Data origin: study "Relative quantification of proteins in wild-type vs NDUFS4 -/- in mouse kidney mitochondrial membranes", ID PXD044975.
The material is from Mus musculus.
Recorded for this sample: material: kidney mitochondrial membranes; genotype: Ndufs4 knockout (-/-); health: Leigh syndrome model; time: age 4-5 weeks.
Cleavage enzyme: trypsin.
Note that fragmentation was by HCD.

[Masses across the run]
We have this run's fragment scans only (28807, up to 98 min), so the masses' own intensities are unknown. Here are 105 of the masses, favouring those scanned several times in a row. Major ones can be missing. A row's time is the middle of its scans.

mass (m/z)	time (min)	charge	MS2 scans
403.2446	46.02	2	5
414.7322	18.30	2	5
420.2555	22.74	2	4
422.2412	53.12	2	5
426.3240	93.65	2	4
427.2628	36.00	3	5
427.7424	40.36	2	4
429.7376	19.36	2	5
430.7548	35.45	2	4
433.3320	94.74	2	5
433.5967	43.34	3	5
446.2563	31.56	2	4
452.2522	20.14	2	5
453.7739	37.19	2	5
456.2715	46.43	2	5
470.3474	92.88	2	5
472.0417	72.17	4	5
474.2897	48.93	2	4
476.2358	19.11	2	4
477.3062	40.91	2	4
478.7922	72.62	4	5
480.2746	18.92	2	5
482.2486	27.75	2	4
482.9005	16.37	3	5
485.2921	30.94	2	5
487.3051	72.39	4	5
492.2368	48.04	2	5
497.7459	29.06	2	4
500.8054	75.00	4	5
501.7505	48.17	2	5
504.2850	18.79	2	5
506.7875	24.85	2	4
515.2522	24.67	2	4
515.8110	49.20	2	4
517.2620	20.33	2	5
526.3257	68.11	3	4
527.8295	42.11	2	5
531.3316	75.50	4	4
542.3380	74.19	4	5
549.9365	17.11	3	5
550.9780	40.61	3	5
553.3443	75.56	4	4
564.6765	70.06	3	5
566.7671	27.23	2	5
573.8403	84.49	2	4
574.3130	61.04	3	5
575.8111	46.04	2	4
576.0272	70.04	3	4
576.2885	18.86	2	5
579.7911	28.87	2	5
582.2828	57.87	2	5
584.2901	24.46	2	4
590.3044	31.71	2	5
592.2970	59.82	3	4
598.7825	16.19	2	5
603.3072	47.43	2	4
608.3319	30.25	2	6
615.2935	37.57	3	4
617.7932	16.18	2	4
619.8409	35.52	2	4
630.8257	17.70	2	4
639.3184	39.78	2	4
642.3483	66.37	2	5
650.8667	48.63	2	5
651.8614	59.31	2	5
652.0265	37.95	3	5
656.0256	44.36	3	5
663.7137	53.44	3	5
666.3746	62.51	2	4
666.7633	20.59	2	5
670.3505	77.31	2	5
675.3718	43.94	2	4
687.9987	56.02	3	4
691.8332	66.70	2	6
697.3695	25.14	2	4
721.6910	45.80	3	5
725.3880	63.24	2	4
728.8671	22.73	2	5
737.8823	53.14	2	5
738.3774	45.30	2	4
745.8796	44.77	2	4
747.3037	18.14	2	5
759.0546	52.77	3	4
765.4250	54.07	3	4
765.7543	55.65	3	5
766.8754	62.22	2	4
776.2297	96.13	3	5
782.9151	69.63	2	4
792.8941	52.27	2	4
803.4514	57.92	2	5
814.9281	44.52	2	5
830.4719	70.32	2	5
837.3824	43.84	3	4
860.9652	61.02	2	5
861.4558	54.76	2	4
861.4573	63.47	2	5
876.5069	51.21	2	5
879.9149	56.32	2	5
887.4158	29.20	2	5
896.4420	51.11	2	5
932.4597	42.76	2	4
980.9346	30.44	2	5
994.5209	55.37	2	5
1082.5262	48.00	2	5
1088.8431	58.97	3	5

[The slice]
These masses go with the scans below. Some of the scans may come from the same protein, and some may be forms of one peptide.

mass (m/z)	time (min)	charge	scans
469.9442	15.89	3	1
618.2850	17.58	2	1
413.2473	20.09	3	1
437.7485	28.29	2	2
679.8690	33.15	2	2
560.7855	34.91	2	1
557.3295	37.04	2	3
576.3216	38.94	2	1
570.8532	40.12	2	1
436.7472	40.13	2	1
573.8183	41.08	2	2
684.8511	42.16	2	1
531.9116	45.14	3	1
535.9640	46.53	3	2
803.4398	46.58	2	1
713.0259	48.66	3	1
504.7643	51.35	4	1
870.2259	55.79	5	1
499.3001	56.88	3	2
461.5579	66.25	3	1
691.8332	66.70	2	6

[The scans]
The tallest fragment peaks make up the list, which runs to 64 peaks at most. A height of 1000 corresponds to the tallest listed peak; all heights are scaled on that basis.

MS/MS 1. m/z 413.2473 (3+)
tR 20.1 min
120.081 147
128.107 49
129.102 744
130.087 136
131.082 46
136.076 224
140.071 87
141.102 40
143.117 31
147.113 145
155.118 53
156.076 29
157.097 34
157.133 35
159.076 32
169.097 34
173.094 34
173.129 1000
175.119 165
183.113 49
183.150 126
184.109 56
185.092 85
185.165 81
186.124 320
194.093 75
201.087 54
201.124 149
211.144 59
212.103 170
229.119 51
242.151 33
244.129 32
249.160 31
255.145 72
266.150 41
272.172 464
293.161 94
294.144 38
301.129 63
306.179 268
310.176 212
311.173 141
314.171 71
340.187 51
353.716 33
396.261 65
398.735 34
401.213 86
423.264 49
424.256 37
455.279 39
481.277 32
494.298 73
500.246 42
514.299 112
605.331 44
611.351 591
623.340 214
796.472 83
Annotation:
175.119 → y1 +R
272.172 → y2 +P
401.213 → y3 +E
514.299 → y4 +I
611.351 → y5 +P
306.179 → y5++
796.472 → y7 +GK
398.735 → y7++
455.279 → y8++ +I
255.145 → y2-NH3
212.103 → b2-H2O
311.173 → b3-H2O
424.256 → b4-H2O
481.277 → b5-H2O
353.716 → b7-H2O++
340.187 → int(PIE)
396.261 → int(IGKP)
Possible identities:
1) QTVIGKPIEPR: 0.99
From: Peroxisomal bifunctional enzyme (Ehhadh, Q9DBM2)

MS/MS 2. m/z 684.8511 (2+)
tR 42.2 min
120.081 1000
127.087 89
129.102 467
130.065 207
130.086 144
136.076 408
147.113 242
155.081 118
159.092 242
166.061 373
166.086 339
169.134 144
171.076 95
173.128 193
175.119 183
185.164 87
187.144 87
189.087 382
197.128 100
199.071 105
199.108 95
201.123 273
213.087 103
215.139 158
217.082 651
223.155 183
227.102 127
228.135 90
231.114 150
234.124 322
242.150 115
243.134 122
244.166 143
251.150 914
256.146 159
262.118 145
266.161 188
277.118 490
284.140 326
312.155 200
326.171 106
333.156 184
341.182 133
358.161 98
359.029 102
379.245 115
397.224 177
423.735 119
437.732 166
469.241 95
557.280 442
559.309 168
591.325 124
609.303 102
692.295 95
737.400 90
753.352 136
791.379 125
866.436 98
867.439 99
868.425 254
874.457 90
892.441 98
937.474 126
Annotation:
166.086 → y1 +F
251.150 → b2 +IH
379.245 → b3 +K
591.325 → b5 +PD
874.457 → b7 +PW
437.732 → b7++
277.118 → y2-H2O
223.155 → a2
341.182 → int(KPD)
397.224 → int(PWL)
609.303 → int(PDPWL)
120.081 → imm. F
159.092 → imm. W
Possible identities:
1) IHKPDPWLSEF: 0.99
From: Peroxisomal bifunctional enzyme (Ehhadh, Q9DBM2)

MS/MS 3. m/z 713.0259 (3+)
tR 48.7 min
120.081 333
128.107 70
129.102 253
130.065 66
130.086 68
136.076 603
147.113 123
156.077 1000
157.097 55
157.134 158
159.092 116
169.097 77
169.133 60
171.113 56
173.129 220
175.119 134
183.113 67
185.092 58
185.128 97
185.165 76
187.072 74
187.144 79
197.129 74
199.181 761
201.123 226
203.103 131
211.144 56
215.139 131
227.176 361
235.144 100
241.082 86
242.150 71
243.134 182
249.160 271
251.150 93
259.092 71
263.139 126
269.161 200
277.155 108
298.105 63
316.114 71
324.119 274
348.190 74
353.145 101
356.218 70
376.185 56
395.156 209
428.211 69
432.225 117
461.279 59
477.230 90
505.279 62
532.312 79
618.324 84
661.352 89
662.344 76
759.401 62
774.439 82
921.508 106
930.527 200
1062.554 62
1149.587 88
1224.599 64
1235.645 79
Annotation:
156.077 → y1 +H
269.161 → y2 +L
432.225 → y3 +Y
759.401 → y6 +DVI
505.279 → y8++ +HI
1235.645 → y10 +PE
618.324 → y10++
227.176 → b2 +IL
356.218 → b3 +E
251.150 → y2-H2O
199.181 → a2
298.105 → int(EEG-H2O)
316.114 → int(EEG)
136.076 → imm. Y
Possible identities:
1) ILEEGMAASPEHIDVIYLH: 0.90
From: Peroxisomal bifunctional enzyme (Ehhadh, Q9DBM2)

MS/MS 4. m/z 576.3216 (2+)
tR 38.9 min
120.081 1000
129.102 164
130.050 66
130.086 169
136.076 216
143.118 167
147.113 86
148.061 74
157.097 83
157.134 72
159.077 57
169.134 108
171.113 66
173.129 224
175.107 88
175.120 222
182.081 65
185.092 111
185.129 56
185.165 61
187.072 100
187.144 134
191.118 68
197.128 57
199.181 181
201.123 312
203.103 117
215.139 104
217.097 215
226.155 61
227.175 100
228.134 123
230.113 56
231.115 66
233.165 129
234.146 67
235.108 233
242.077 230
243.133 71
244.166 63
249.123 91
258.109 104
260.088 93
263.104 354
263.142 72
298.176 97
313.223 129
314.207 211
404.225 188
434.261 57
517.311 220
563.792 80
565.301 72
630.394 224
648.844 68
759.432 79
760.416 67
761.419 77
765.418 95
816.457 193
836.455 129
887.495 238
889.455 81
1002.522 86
Annotation:
147.113 → y1 +K
234.146 → y2 +S
434.261 → y4 +SL
565.301 → y5 +M
765.418 → y7 +TV
836.455 → y8 +A
203.103 → b2 +TT
129.102 → y1-H2O
130.086 → y1-NH3
185.092 → b2-H2O
298.176 → b3-H2O
175.107 → a2
Possible identities:
1) TTIATVMSLSK: 0.90
From: Peroxisomal bifunctional enzyme (Ehhadh, Q9DBM2)

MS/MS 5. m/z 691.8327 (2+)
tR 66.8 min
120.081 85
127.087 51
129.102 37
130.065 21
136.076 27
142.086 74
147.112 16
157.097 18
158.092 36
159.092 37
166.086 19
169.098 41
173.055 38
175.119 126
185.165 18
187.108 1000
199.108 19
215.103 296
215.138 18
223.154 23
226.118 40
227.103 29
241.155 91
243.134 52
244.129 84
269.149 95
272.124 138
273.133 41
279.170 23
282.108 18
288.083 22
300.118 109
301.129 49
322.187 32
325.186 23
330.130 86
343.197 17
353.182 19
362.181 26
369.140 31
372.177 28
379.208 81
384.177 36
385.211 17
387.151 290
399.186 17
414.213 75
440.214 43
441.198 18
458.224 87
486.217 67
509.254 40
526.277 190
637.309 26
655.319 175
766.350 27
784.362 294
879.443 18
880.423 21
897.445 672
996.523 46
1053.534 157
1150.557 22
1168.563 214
Annotation:
175.119 → y1 +R
322.187 → y2 +F
379.208 → y3 +G
526.277 → y4 +F
655.319 → y5 +E
784.362 → y6 +E
897.445 → y7 +L
996.523 → y8 +V
1053.534 → y9 +G
1168.563 → y10 +D
215.103 → b2 +DV
330.130 → b3 +D
387.151 → b4 +G
486.217 → b5 +V
158.092 → y1-NH3
362.181 → y3-NH3
509.254 → y4-NH3
637.309 → y5-H2O
766.350 → y6-H2O
879.443 → y7-H2O
880.423 → y7-NH3
1150.557 → y10-H2O
369.140 → b4-H2O
187.108 → a2
458.224 → a5
129.102 → int(GV-CO)
157.097 → int(GV)
173.055 → int(DG)
215.138 → int(LE-CO)
243.134 → int(LE)
272.124 → int(VDG)
372.177 → int(LEE)
385.211 → int(DGVL)
120.081 → imm. F
Possible identities:
1) DVDGVLEEFGFR: 0.99
From: Peroxisomal bifunctional enzyme (Ehhadh, Q9DBM2)

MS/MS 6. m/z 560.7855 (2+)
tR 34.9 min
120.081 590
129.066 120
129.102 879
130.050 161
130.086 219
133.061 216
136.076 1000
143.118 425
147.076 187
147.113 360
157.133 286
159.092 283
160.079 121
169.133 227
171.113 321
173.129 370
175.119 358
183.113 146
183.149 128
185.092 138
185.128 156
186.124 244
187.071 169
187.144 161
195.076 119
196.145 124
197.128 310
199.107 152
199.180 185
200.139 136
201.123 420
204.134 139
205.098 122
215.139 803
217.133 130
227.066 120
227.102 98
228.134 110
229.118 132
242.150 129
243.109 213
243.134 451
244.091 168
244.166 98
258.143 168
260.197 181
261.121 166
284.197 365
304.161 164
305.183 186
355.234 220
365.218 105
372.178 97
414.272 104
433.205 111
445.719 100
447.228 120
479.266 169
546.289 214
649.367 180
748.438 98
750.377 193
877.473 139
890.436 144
Annotation:
175.119 → y1 +R
750.377 → y6
242.150 → b2 +QL
136.076 → imm. Y
Possible identities:
1) QLEPSDYLR: 0.25
2) QSRGEDTSLK: 0.10
More than one peptide fits the precursor and some of the fragments.
From: Peroxisomal bifunctional enzyme (Ehhadh, Q9DBM2), if the peptide is right

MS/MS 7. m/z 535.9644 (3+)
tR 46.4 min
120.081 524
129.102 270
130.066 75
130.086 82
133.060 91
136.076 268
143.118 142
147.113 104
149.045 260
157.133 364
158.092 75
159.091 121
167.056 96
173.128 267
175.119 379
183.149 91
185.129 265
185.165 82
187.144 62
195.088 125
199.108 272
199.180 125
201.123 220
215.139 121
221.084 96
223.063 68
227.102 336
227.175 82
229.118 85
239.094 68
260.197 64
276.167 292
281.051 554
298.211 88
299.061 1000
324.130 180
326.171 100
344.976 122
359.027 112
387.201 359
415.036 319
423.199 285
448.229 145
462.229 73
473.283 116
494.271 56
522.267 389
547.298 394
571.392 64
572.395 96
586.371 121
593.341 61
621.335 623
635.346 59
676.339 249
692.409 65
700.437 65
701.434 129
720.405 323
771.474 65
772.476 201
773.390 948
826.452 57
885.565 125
Annotation:
175.119 → y1 +R
448.229 → y3 +SW
547.298 → y4 +V
676.339 → y5 +E
773.390 → y6 +P
387.201 → y6++
195.088 → b2 +GH
324.130 → b3 +E
423.199 → b4 +V
522.267 → b5 +V
621.335 → b6 +V
720.405 → b7 +V
158.092 → y1-NH3
494.271 → a5
593.341 → a6
692.409 → a7
326.171 → int(PEV)
159.091 → imm. W
Possible identities:
1) GHEVVVVIPEVSWR: 0.99
From: UDP-glucuronosyltransferase (Ugt1a10, E9PXN7)
Probably mixed in: ALLAEGIILR (2+, m/z 534.84): b2 185.129, b3 298.211, y5 571.392, y6 700.437, y7 771.474

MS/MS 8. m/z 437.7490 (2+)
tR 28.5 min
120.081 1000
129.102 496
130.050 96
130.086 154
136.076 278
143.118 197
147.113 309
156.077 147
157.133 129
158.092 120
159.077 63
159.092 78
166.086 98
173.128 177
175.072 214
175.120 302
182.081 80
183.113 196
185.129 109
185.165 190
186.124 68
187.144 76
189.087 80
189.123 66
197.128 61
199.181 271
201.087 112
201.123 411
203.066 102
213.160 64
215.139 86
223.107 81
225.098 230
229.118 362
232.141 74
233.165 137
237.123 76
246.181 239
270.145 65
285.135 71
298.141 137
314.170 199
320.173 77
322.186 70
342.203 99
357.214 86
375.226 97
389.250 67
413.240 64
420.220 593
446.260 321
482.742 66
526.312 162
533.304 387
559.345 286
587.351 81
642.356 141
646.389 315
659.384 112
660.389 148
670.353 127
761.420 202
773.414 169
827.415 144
Annotation:
175.120 → y1 +R
232.141 → y2 +G
420.220 → y4 +TS
533.304 → y5 +I
646.389 → y6 +L
761.420 → y7 +D
229.118 → b2 +LD
342.203 → b3 +L
158.092 → y1-NH3
201.123 → a2
Possible identities:
1) LDLITSGR: 0.90
From: Peroxisomal bifunctional enzyme (Ehhadh, Q9DBM2) (or a close relative)

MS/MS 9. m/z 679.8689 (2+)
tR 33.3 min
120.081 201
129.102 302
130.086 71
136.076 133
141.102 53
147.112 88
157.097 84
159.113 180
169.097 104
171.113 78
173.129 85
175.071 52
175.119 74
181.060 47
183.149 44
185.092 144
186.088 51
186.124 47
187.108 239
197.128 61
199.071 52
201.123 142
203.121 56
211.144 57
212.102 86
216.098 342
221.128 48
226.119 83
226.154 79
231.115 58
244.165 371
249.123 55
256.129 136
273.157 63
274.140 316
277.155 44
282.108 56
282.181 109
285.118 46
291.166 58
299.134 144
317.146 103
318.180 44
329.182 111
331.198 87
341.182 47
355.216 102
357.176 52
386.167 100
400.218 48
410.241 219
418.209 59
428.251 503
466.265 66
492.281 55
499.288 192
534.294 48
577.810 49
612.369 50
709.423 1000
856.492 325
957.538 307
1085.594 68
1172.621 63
Annotation:
147.112 → y1 +K
244.165 → y2 +P
331.198 → y3 +S
428.251 → y4 +P
499.288 → y5 +A
612.369 → y6 +L
709.423 → y7 +P
355.216 → y7++
856.492 → y8 +F
957.538 → y9 +T
1085.594 → y10 +Q
1172.621 → y11 +S
187.108 → b2 +VS
274.140 → b3 +S
129.102 → y1-H2O
130.086 → y1-NH3
226.154 → y2-H2O
410.241 → y4-H2O
534.294 → y10-H2O++
577.810 → y11-H2O++
169.097 → b2-H2O
256.129 → b3-H2O
159.113 → a2
157.097 → int(PS-CO)
175.071 → int(SS)
183.149 → int(PL-CO)
185.092 → int(PS)
211.144 → int(PL)
216.098 → int(SQ)
221.128 → int(TF-CO)
231.115 → int(TF-H2O)
249.123 → int(TF)
282.181 → int(PLA)
299.134 → int(SQT-H2O)
317.146 → int(SQT)
466.265 → int(PLAPS)
120.081 → imm. F
Possible identities:
1) VSSQTFPLAPSPK: 0.99
From: ATP synthase F(0) complex subunit 8 (Mtatp8, P03930)

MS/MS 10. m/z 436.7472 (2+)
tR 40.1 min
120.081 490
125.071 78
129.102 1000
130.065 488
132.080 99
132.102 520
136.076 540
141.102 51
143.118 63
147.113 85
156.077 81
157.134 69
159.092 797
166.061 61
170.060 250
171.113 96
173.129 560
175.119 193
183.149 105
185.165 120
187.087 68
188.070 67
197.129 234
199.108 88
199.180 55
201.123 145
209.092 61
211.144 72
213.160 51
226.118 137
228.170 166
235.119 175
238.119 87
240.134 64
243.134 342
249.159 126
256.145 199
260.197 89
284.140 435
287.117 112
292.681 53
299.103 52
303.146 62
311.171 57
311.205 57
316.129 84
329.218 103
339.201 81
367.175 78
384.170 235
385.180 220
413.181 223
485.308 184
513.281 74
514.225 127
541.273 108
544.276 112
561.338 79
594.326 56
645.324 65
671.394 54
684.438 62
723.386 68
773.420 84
Annotation:
132.102 → y1 +L
544.276 → y4 +PWE
645.324 → y5 +T
773.420 → y6 +K
228.170 → b2 +VK
329.218 → b3 +T
243.134 → y2-H2O
211.144 → b2-NH3
311.205 → b3-H2O
723.386 → b6-H2O
413.181 → int(PWE)
513.281 → int(KTPW)
514.225 → int(TPWE)
159.092 → imm. W
Possible identities:
1) VKTPWEL: 0.95
From: ATP synthase F(0) complex subunit 8 (Mtatp8, P03930)

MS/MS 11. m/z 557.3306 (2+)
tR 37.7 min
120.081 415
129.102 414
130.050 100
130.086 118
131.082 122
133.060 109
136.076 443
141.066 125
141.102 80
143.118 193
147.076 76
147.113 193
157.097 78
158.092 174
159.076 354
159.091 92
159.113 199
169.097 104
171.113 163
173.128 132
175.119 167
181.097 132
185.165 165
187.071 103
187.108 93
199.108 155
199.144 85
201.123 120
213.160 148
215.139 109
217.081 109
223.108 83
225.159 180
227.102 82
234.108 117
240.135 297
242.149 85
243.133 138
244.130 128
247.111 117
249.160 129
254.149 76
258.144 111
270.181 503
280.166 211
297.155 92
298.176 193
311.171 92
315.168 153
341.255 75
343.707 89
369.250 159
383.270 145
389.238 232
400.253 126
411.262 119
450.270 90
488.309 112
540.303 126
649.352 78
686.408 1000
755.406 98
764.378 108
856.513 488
Annotation:
147.113 → y1 +K
389.238 → y3 +LE
488.309 → y4 +V
686.408 → y6 +PT
343.707 → y6++
400.253 → y7++ +L
856.513 → y8 +G
159.076 → b2 +AS
258.144 → b3 +V
315.168 → b4 +G
129.102 → y1-H2O
130.086 → y1-NH3
141.066 → b2-H2O
240.135 → b3-H2O
297.155 → b4-H2O
131.082 → a2
244.130 → int(SVG)
270.181 → int(VGL)
280.166 → int(PTV-H2O)
298.176 → int(PTV)
411.262 → int(LPTV)
540.303 → int(PTVLE)
Possible identities:
1) ASVGLPTVLEK: 0.99
From: Peroxisomal bifunctional enzyme (Ehhadh, Q9DBM2)

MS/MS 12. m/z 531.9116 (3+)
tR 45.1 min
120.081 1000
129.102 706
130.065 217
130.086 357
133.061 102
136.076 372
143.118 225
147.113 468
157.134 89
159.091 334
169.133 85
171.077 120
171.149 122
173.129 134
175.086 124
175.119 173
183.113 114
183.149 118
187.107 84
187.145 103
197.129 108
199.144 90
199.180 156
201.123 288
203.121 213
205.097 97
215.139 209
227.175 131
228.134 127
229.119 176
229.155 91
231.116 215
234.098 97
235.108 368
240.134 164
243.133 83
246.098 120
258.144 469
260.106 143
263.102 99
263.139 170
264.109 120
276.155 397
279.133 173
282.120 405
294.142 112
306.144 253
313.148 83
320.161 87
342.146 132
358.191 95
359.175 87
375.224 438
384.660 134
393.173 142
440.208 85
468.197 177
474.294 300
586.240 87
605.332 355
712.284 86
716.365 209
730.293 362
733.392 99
Annotation:
147.113 → y1 +K
276.155 → y2 +E
375.224 → y3 +V
474.294 → y4 +V
605.332 → y5 +M
733.392 → y6 +Q
282.120 → b3 +GSH
468.197 → b4 +W
730.293 → b6 +FD
129.102 → y1-H2O
130.086 → y1-NH3
258.144 → y2-H2O
716.365 → y6-NH3
264.109 → b3-H2O
712.284 → b6-H2O
171.149 → int(VV-CO)
199.144 → int(VV)
201.123 → int(VE-CO)
203.121 → int(MV-CO)
229.119 → int(VE)
231.116 → int(MV)
235.108 → int(FD-CO)
260.106 → int(MQ)
263.102 → int(FD)
359.175 → int(QMV)
586.240 → int(HWFD)
120.081 → imm. F
159.091 → imm. W
Possible identities:
1) GSHWFDMQMVVEK: 0.99
From: UDP-glucuronosyltransferase (Ugt1a10, E9PXN7)

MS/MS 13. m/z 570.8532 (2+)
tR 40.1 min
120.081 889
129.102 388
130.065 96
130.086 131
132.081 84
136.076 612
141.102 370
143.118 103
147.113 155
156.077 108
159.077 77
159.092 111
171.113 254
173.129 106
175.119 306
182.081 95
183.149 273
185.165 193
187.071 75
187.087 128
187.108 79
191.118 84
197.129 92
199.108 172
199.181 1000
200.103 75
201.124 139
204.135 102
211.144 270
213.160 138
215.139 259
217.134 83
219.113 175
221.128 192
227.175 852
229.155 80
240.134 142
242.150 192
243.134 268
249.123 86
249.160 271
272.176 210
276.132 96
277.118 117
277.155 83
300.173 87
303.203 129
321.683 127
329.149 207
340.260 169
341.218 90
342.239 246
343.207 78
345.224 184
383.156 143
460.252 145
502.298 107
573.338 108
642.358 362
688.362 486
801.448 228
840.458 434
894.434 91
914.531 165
Annotation:
147.113 → y1 +K
204.135 → y2 +G
303.203 → y3 +V
502.298 → y5 +AQ
688.362 → y7 +GE
801.448 → y8 +L
914.531 → y9 +L
227.175 → b2 +IL
340.260 → b3 +L
129.102 → y1-H2O
130.086 → y1-NH3
187.108 → y2-NH3
199.181 → a2
Possible identities:
1) ILLLGEAQVGK: 0.99
From: Mitochondrial Rho GTPase 2 (Rhot2, Q8JZN7)

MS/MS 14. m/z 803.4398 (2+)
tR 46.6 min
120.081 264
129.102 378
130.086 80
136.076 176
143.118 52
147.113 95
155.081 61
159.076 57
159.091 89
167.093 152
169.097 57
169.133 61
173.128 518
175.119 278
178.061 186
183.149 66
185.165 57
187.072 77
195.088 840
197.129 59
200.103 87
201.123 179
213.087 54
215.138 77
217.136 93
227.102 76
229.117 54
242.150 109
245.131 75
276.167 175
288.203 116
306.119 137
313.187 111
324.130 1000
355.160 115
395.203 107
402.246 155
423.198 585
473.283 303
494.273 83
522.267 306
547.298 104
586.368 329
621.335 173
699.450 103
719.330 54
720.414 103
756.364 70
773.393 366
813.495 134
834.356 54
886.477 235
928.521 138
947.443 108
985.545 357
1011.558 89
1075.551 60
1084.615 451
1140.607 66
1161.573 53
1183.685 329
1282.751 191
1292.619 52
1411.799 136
Same neutral mass as scan 7, in a different charge state and at about the same time. The peaks in common include that scan's b2, b3, b4, b5, b6, y1, y4 and y6.
Annotation:
175.119 → y1 +R
547.298 → y4 +VSW
773.393 → y6 +PE
886.477 → y7 +I
985.545 → y8 +V
1084.615 → y9 +V
1183.685 → y10 +V
1282.751 → y11 +V
1411.799 → y12 +E
195.088 → b2 +GH
324.130 → b3 +E
423.198 → b4 +V
522.267 → b5 +V
621.335 → b6 +V
756.364 → y6-NH3
306.119 → b3-H2O
167.093 → a2
395.203 → a4
494.273 → a5
201.123 → int(EV-CO)
227.102 → int(PE)
229.117 → int(EV)
159.091 → imm. W
Possible identities:
1) GHEVVVVIPEVSWR: 0.99
From: UDP-glucuronosyltransferase (Ugt1a10, E9PXN7)
Probably mixed in: QAIMTILDQEADTR (2+, m/z 802.90): b2 200.103, y2 276.167, b3 313.187, y6 719.330, y7 834.356, y8 947.443, y10 1161.573, y11 1292.619

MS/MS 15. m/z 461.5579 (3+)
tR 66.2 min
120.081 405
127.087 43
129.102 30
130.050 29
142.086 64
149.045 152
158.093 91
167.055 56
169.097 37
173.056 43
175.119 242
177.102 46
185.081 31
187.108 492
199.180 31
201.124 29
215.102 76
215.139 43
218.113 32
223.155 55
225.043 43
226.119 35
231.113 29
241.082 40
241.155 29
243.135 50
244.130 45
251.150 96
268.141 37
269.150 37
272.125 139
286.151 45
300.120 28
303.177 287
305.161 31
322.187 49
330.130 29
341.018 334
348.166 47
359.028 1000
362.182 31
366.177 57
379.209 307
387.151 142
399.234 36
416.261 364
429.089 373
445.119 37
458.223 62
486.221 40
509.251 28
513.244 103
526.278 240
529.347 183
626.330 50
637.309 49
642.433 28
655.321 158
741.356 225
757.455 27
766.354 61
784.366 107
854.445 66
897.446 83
Same neutral mass as scan 5, in a different charge state. The peaks in common include scan 5's b5, y1, y2, y3, y4, y5, y6 and y7.
Annotation:
175.119 → y1 +R
322.187 → y2 +F
379.209 → y3 +G
526.278 → y4 +F
655.321 → y5 +E
784.366 → y6 +E
897.446 → y7 +L
215.102 → b2 +DV
330.130 → b3 +D
387.151 → b4 +G
486.221 → b5 +V
158.093 → y1-NH3
305.161 → y2-NH3
362.182 → y3-NH3
509.251 → y4-NH3
637.309 → y5-H2O
766.354 → y6-H2O
187.108 → a2
458.223 → a5
272.125 → int(VDG)
120.081 → imm. F
Possible identities:
1) DVDGVLEEFGFR: 0.99
From: Peroxisomal bifunctional enzyme (Ehhadh, Q9DBM2)

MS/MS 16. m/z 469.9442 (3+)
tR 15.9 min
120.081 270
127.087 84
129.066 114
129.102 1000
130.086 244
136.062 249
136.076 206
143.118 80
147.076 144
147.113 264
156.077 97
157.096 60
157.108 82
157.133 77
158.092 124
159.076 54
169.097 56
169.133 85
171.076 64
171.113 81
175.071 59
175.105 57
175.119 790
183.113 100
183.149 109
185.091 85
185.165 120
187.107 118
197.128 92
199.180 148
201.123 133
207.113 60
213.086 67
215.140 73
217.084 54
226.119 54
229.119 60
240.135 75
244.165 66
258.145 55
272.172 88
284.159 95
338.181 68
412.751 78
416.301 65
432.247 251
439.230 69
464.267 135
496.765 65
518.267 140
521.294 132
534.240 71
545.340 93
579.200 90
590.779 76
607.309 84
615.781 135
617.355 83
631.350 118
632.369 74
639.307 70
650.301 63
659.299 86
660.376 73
Annotation:
175.119 → y1 +R
416.301 → y3 +LK
545.340 → y4 +E
660.376 → y5 +D
157.108 → b2++ +RR
432.247 → b7++
496.765 → b8++ +E
617.355 → b10++ +LK
158.092 → y1-NH3
521.294 → b4-NH3
464.267 → prec-NH3+++
Possible identities:
1) RRPQPLDELKR: 0.98
From: MISP family member 3 (Misp3, A0A087WQ89)

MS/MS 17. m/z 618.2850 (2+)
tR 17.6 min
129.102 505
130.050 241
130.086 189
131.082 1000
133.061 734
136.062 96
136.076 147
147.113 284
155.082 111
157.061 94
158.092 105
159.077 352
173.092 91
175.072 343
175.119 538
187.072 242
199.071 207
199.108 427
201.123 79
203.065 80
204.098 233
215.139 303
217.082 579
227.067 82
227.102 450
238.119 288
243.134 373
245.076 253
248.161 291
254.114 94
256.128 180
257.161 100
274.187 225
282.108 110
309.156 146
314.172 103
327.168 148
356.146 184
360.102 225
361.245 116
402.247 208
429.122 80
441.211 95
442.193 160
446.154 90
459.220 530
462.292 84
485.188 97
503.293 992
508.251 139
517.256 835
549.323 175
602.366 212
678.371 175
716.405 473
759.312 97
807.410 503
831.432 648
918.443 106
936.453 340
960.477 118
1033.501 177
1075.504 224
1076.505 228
Annotation:
147.113 → y1 +K
248.161 → y2 +T
361.245 → y3 +L
462.292 → y4 +T
549.323 → y5 +S
678.371 → y6 +E
807.410 → y7 +E
936.453 → y8 +E
1033.501 → y9 +P
517.256 → y9++
203.065 → b2 +DS
129.102 → y1-H2O
130.086 → y1-NH3
918.443 → y8-H2O
508.251 → y9-H2O++
282.108 → b3-H2O
175.072 → a2
356.146 → int(PEE)
485.188 → int(PEEE)
Possible identities:
1) DSPEEESTLTK: 0.99
From: Hypoxia up-regulated protein 1 (Hyou1, Q9JKR6)

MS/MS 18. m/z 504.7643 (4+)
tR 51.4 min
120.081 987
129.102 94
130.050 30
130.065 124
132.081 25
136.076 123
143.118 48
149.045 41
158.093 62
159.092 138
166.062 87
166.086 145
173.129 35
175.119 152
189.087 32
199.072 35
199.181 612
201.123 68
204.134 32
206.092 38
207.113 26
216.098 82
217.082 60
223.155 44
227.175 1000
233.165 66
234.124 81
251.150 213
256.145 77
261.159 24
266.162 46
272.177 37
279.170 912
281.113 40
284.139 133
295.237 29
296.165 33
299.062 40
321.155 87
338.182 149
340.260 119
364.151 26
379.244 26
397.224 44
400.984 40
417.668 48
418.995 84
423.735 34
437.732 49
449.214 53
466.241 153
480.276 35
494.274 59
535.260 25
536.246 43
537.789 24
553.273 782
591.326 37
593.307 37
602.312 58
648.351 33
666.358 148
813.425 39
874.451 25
Relative to scan 2, the neutral mass is about 647.34 Da heavier. Recurring here: scan 2's b2, b3, b5, b7 and b7++. Moved by the same mass: scan 2's y1 to 813.425 (y6 here).
Annotation:
175.119 → y1 +R
338.182 → y2 +Y
466.241 → y3 +Q
553.273 → y4 +S
666.358 → y5 +L
813.425 → y6 +F
251.150 → b2 +IH
379.244 → b3 +K
591.326 → b5 +PD
296.165 → b5++
874.451 → b7 +PW
437.732 → b7++
494.274 → b8++ +L
537.789 → b9++ +S
602.312 → b10++ +E
158.093 → y1-NH3
321.155 → y2-NH3
449.214 → y3-NH3
535.260 → y4-H2O
536.246 → y4-NH3
648.351 → y5-H2O
593.307 → b10-H2O++
223.155 → a2
173.129 → int(LS-CO)
189.087 → int(SE-CO)
199.072 → int(SE-H2O)
201.123 → int(LS)
216.098 → int(SQ)
217.082 → int(SE)
233.165 → int(FL-CO)
256.145 → int(PW-CO)
261.159 → int(FL)
266.162 → int(HK)
284.139 → int(PW)
364.151 → int(SEF)
397.224 → int(PWL)
120.081 → imm. F
136.076 → imm. Y
159.092 → imm. W
Possible identities:
1) IHKPDPWLSEFLSQYR: 0.99
From: Peroxisomal bifunctional enzyme (Ehhadh, Q9DBM2)

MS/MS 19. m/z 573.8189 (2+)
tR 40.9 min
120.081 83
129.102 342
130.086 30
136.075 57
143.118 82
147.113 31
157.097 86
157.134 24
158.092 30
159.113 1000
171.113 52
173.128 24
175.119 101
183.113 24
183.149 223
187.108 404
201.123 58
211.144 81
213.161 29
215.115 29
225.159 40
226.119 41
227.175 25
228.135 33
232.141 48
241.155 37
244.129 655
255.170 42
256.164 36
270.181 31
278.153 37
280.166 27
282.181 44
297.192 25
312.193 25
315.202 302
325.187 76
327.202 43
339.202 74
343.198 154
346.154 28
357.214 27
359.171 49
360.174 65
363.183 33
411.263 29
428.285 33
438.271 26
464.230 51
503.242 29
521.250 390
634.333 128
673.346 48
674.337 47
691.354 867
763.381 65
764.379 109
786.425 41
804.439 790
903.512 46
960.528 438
Annotation:
175.119 → y1 +R
232.141 → y2 +G
363.183 → y3 +M
464.230 → y4 +T
521.250 → y5 +G
634.333 → y6 +L
691.354 → y7 +G
804.439 → y8 +L
903.512 → y9 +V
960.528 → y10 +G
187.108 → b2 +SV
244.129 → b3 +G
343.198 → b4 +V
158.092 → y1-NH3
215.115 → y2-NH3
346.154 → y3-NH3
503.242 → y5-H2O
673.346 → y7-H2O
786.425 → y8-H2O
226.119 → b3-H2O
325.187 → b4-H2O
438.271 → b5-H2O
159.113 → a2
315.202 → a4
129.102 → int(VG-CO)
143.118 → int(LG-CO)
157.097 → int(VG)
171.113 → int(LG)
213.161 → int(VL)
228.135 → int(GLG)
256.164 → int(VGV)
270.181 → int(GVL)
327.202 → int(GVLG)
Possible identities:
1) SVGVLGLGTMGR: 0.99
From: Peroxisomal bifunctional enzyme (Ehhadh, Q9DBM2)

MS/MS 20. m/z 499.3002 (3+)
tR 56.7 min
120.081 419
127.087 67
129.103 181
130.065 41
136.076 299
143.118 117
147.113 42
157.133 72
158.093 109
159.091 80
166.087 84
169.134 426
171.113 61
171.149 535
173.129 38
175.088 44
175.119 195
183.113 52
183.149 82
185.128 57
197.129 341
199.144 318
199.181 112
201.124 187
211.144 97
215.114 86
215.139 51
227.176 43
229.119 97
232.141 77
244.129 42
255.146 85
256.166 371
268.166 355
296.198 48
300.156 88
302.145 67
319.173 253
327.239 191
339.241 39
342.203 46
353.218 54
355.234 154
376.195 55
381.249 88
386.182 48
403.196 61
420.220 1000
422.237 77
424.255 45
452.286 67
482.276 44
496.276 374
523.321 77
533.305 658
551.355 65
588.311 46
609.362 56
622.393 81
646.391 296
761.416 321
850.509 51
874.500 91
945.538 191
Compared with scan 8, the neutral mass is about 621.40 Da heavier. Recurring here: scan 8's y1, y2, y4, y5, y6 and y7. Shifted by that mass: scan 8's b2 to 850.509 (b9 here).
Annotation:
175.119 → y1 +R
232.141 → y2 +G
319.173 → y3 +S
420.220 → y4 +T
533.305 → y5 +I
646.391 → y6 +L
761.416 → y7 +D
874.500 → y8 +L
945.538 → y9 +A
199.144 → b2 +VV
256.166 → b3 +G
355.234 → b4 +V
452.286 → b5 +P
551.355 → b6 +V
622.393 → b7 +A
850.509 → b9 +LD
158.093 → y1-NH3
215.114 → y2-NH3
302.145 → y3-NH3
403.196 → y4-NH3
171.149 → a2
327.239 → a4
143.118 → int(VA-CO)
157.133 → int(AL-CO)
169.134 → int(VP-CO)
171.113 → int(VA)
185.128 → int(AL)
197.129 → int(VP)
199.181 → int(LI-CO)
201.124 → int(LD-CO)
215.139 → int(IT)
227.176 → int(LI)
229.119 → int(LD)
268.166 → int(PVA)
296.198 → int(VPV)
300.156 → int(ALD)
342.203 → int(LDL)
353.218 → int(VGVP)
381.249 → int(PVAL)
496.276 → int(PVALD)
609.362 → int(PVALDL)
Possible identities:
1) VVGVPVALDLITSGR: 0.99
From: Peroxisomal bifunctional enzyme (Ehhadh, Q9DBM2)

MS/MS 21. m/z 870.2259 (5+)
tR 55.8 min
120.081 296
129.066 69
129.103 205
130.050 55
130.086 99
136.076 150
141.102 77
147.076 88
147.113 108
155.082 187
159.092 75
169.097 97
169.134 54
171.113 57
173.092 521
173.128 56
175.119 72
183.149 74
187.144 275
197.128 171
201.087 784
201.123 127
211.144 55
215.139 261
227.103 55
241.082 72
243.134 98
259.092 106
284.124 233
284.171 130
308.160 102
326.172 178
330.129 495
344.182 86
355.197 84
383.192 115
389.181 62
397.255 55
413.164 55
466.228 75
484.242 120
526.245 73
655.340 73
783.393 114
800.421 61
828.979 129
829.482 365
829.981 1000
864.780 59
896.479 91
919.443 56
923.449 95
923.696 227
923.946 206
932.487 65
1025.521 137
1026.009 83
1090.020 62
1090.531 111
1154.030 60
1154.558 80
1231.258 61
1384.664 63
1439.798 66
Annotation:
147.113 → y1 +K
284.171 → y2 +H
397.255 → y3 +I
655.340 → y5 +EE
783.393 → y6 +Q
896.479 → y7 +L
1025.521 → y8 +E
1154.558 → y9 +E
1384.664 → y11 +TE
201.087 → b2 +AE
330.129 → b3 +E
129.103 → y1-H2O
130.086 → y1-NH3
383.192 → y6-H2O++
526.245 → b5-H2O
173.092 → a2
284.124 → int(PAD)
326.172 → int(EIT-H2O)
344.182 → int(EIT)
355.197 → int(PEK)
484.242 → int(PADVT)
136.076 → imm. Y
Possible identities:
1) AEEITIPADVTPEKVPTHIVDYSEAEQTEEELQEEIHK: 0.90
From: Mitochondrial Rho GTPase 2 (Rhot2, Q8JZN7)

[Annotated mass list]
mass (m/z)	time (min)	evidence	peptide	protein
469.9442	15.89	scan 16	RRPQPLDELKR	Misp3
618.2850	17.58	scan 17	DSPEEESTLTK	Hyou1
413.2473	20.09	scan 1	QTVIGKPIEPR	Ehhadh
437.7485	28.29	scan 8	LDLITSGR	Ehhadh (or a close relative)
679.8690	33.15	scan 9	VSSQTFPLAPSPK	Mtatp8
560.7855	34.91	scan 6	QLEPSDYLR (only a guess)	Ehhadh, if the peptide is right
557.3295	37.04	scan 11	ASVGLPTVLEK	Ehhadh
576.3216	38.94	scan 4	TTIATVMSLSK	Ehhadh
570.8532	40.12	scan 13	ILLLGEAQVGK	Rhot2
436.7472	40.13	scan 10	VKTPWEL	Mtatp8
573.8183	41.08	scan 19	SVGVLGLGTMGR	Ehhadh
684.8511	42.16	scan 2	IHKPDPWLSEF	Ehhadh
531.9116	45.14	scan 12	GSHWFDMQMVVEK	Ugt1a10
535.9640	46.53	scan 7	GHEVVVVIPEVSWR	Ugt1a10
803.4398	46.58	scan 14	GHEVVVVIPEVSWR	Ugt1a10
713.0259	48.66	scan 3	ILEEGMAASPEHIDVIYLH	Ehhadh
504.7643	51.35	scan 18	IHKPDPWLSEFLSQYR	Ehhadh
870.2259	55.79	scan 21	AEEITIPADVTPEKVPTHIVDYSEAEQTEEELQEEIHK	Rhot2
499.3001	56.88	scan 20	VVGVPVALDLITSGR	Ehhadh
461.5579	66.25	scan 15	DVDGVLEEFGFR	Ehhadh
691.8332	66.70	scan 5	DVDGVLEEFGFR	Ehhadh

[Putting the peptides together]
- Scans 1, 2, 3, 4, 5, 8, 11, 15, 18, 19 and 20: 10 peptides of Peroxisomal bifunctional enzyme (Ehhadh, Q9DBM2). These scans cover residues 140-154, 184-194, 297-308, 449-459, 499-510, 584-599, 629-647 and 663-673 of its 718 residues. 1 of the peptides could also come from a close relative. Scan 6 may belong here too.
- Scans 7, 12 and 14: 2 peptides of UDP-glucuronosyltransferase (Ugt1a10, E9PXN7). These scans cover residues 35-47 and 52-65 of its 530 residues.
- Scans 9 and 10: 2 peptides of ATP synthase F(0) complex subunit 8 (Mtatp8, P03930). These scans cover residues 28-40 and 47-53 of its 67 residues.
- Scans 13 and 21: 2 peptides of Mitochondrial Rho GTPase 2 (Rhot2, Q8JZN7). These scans cover residues 7-17 and 37-74 of its 620 residues.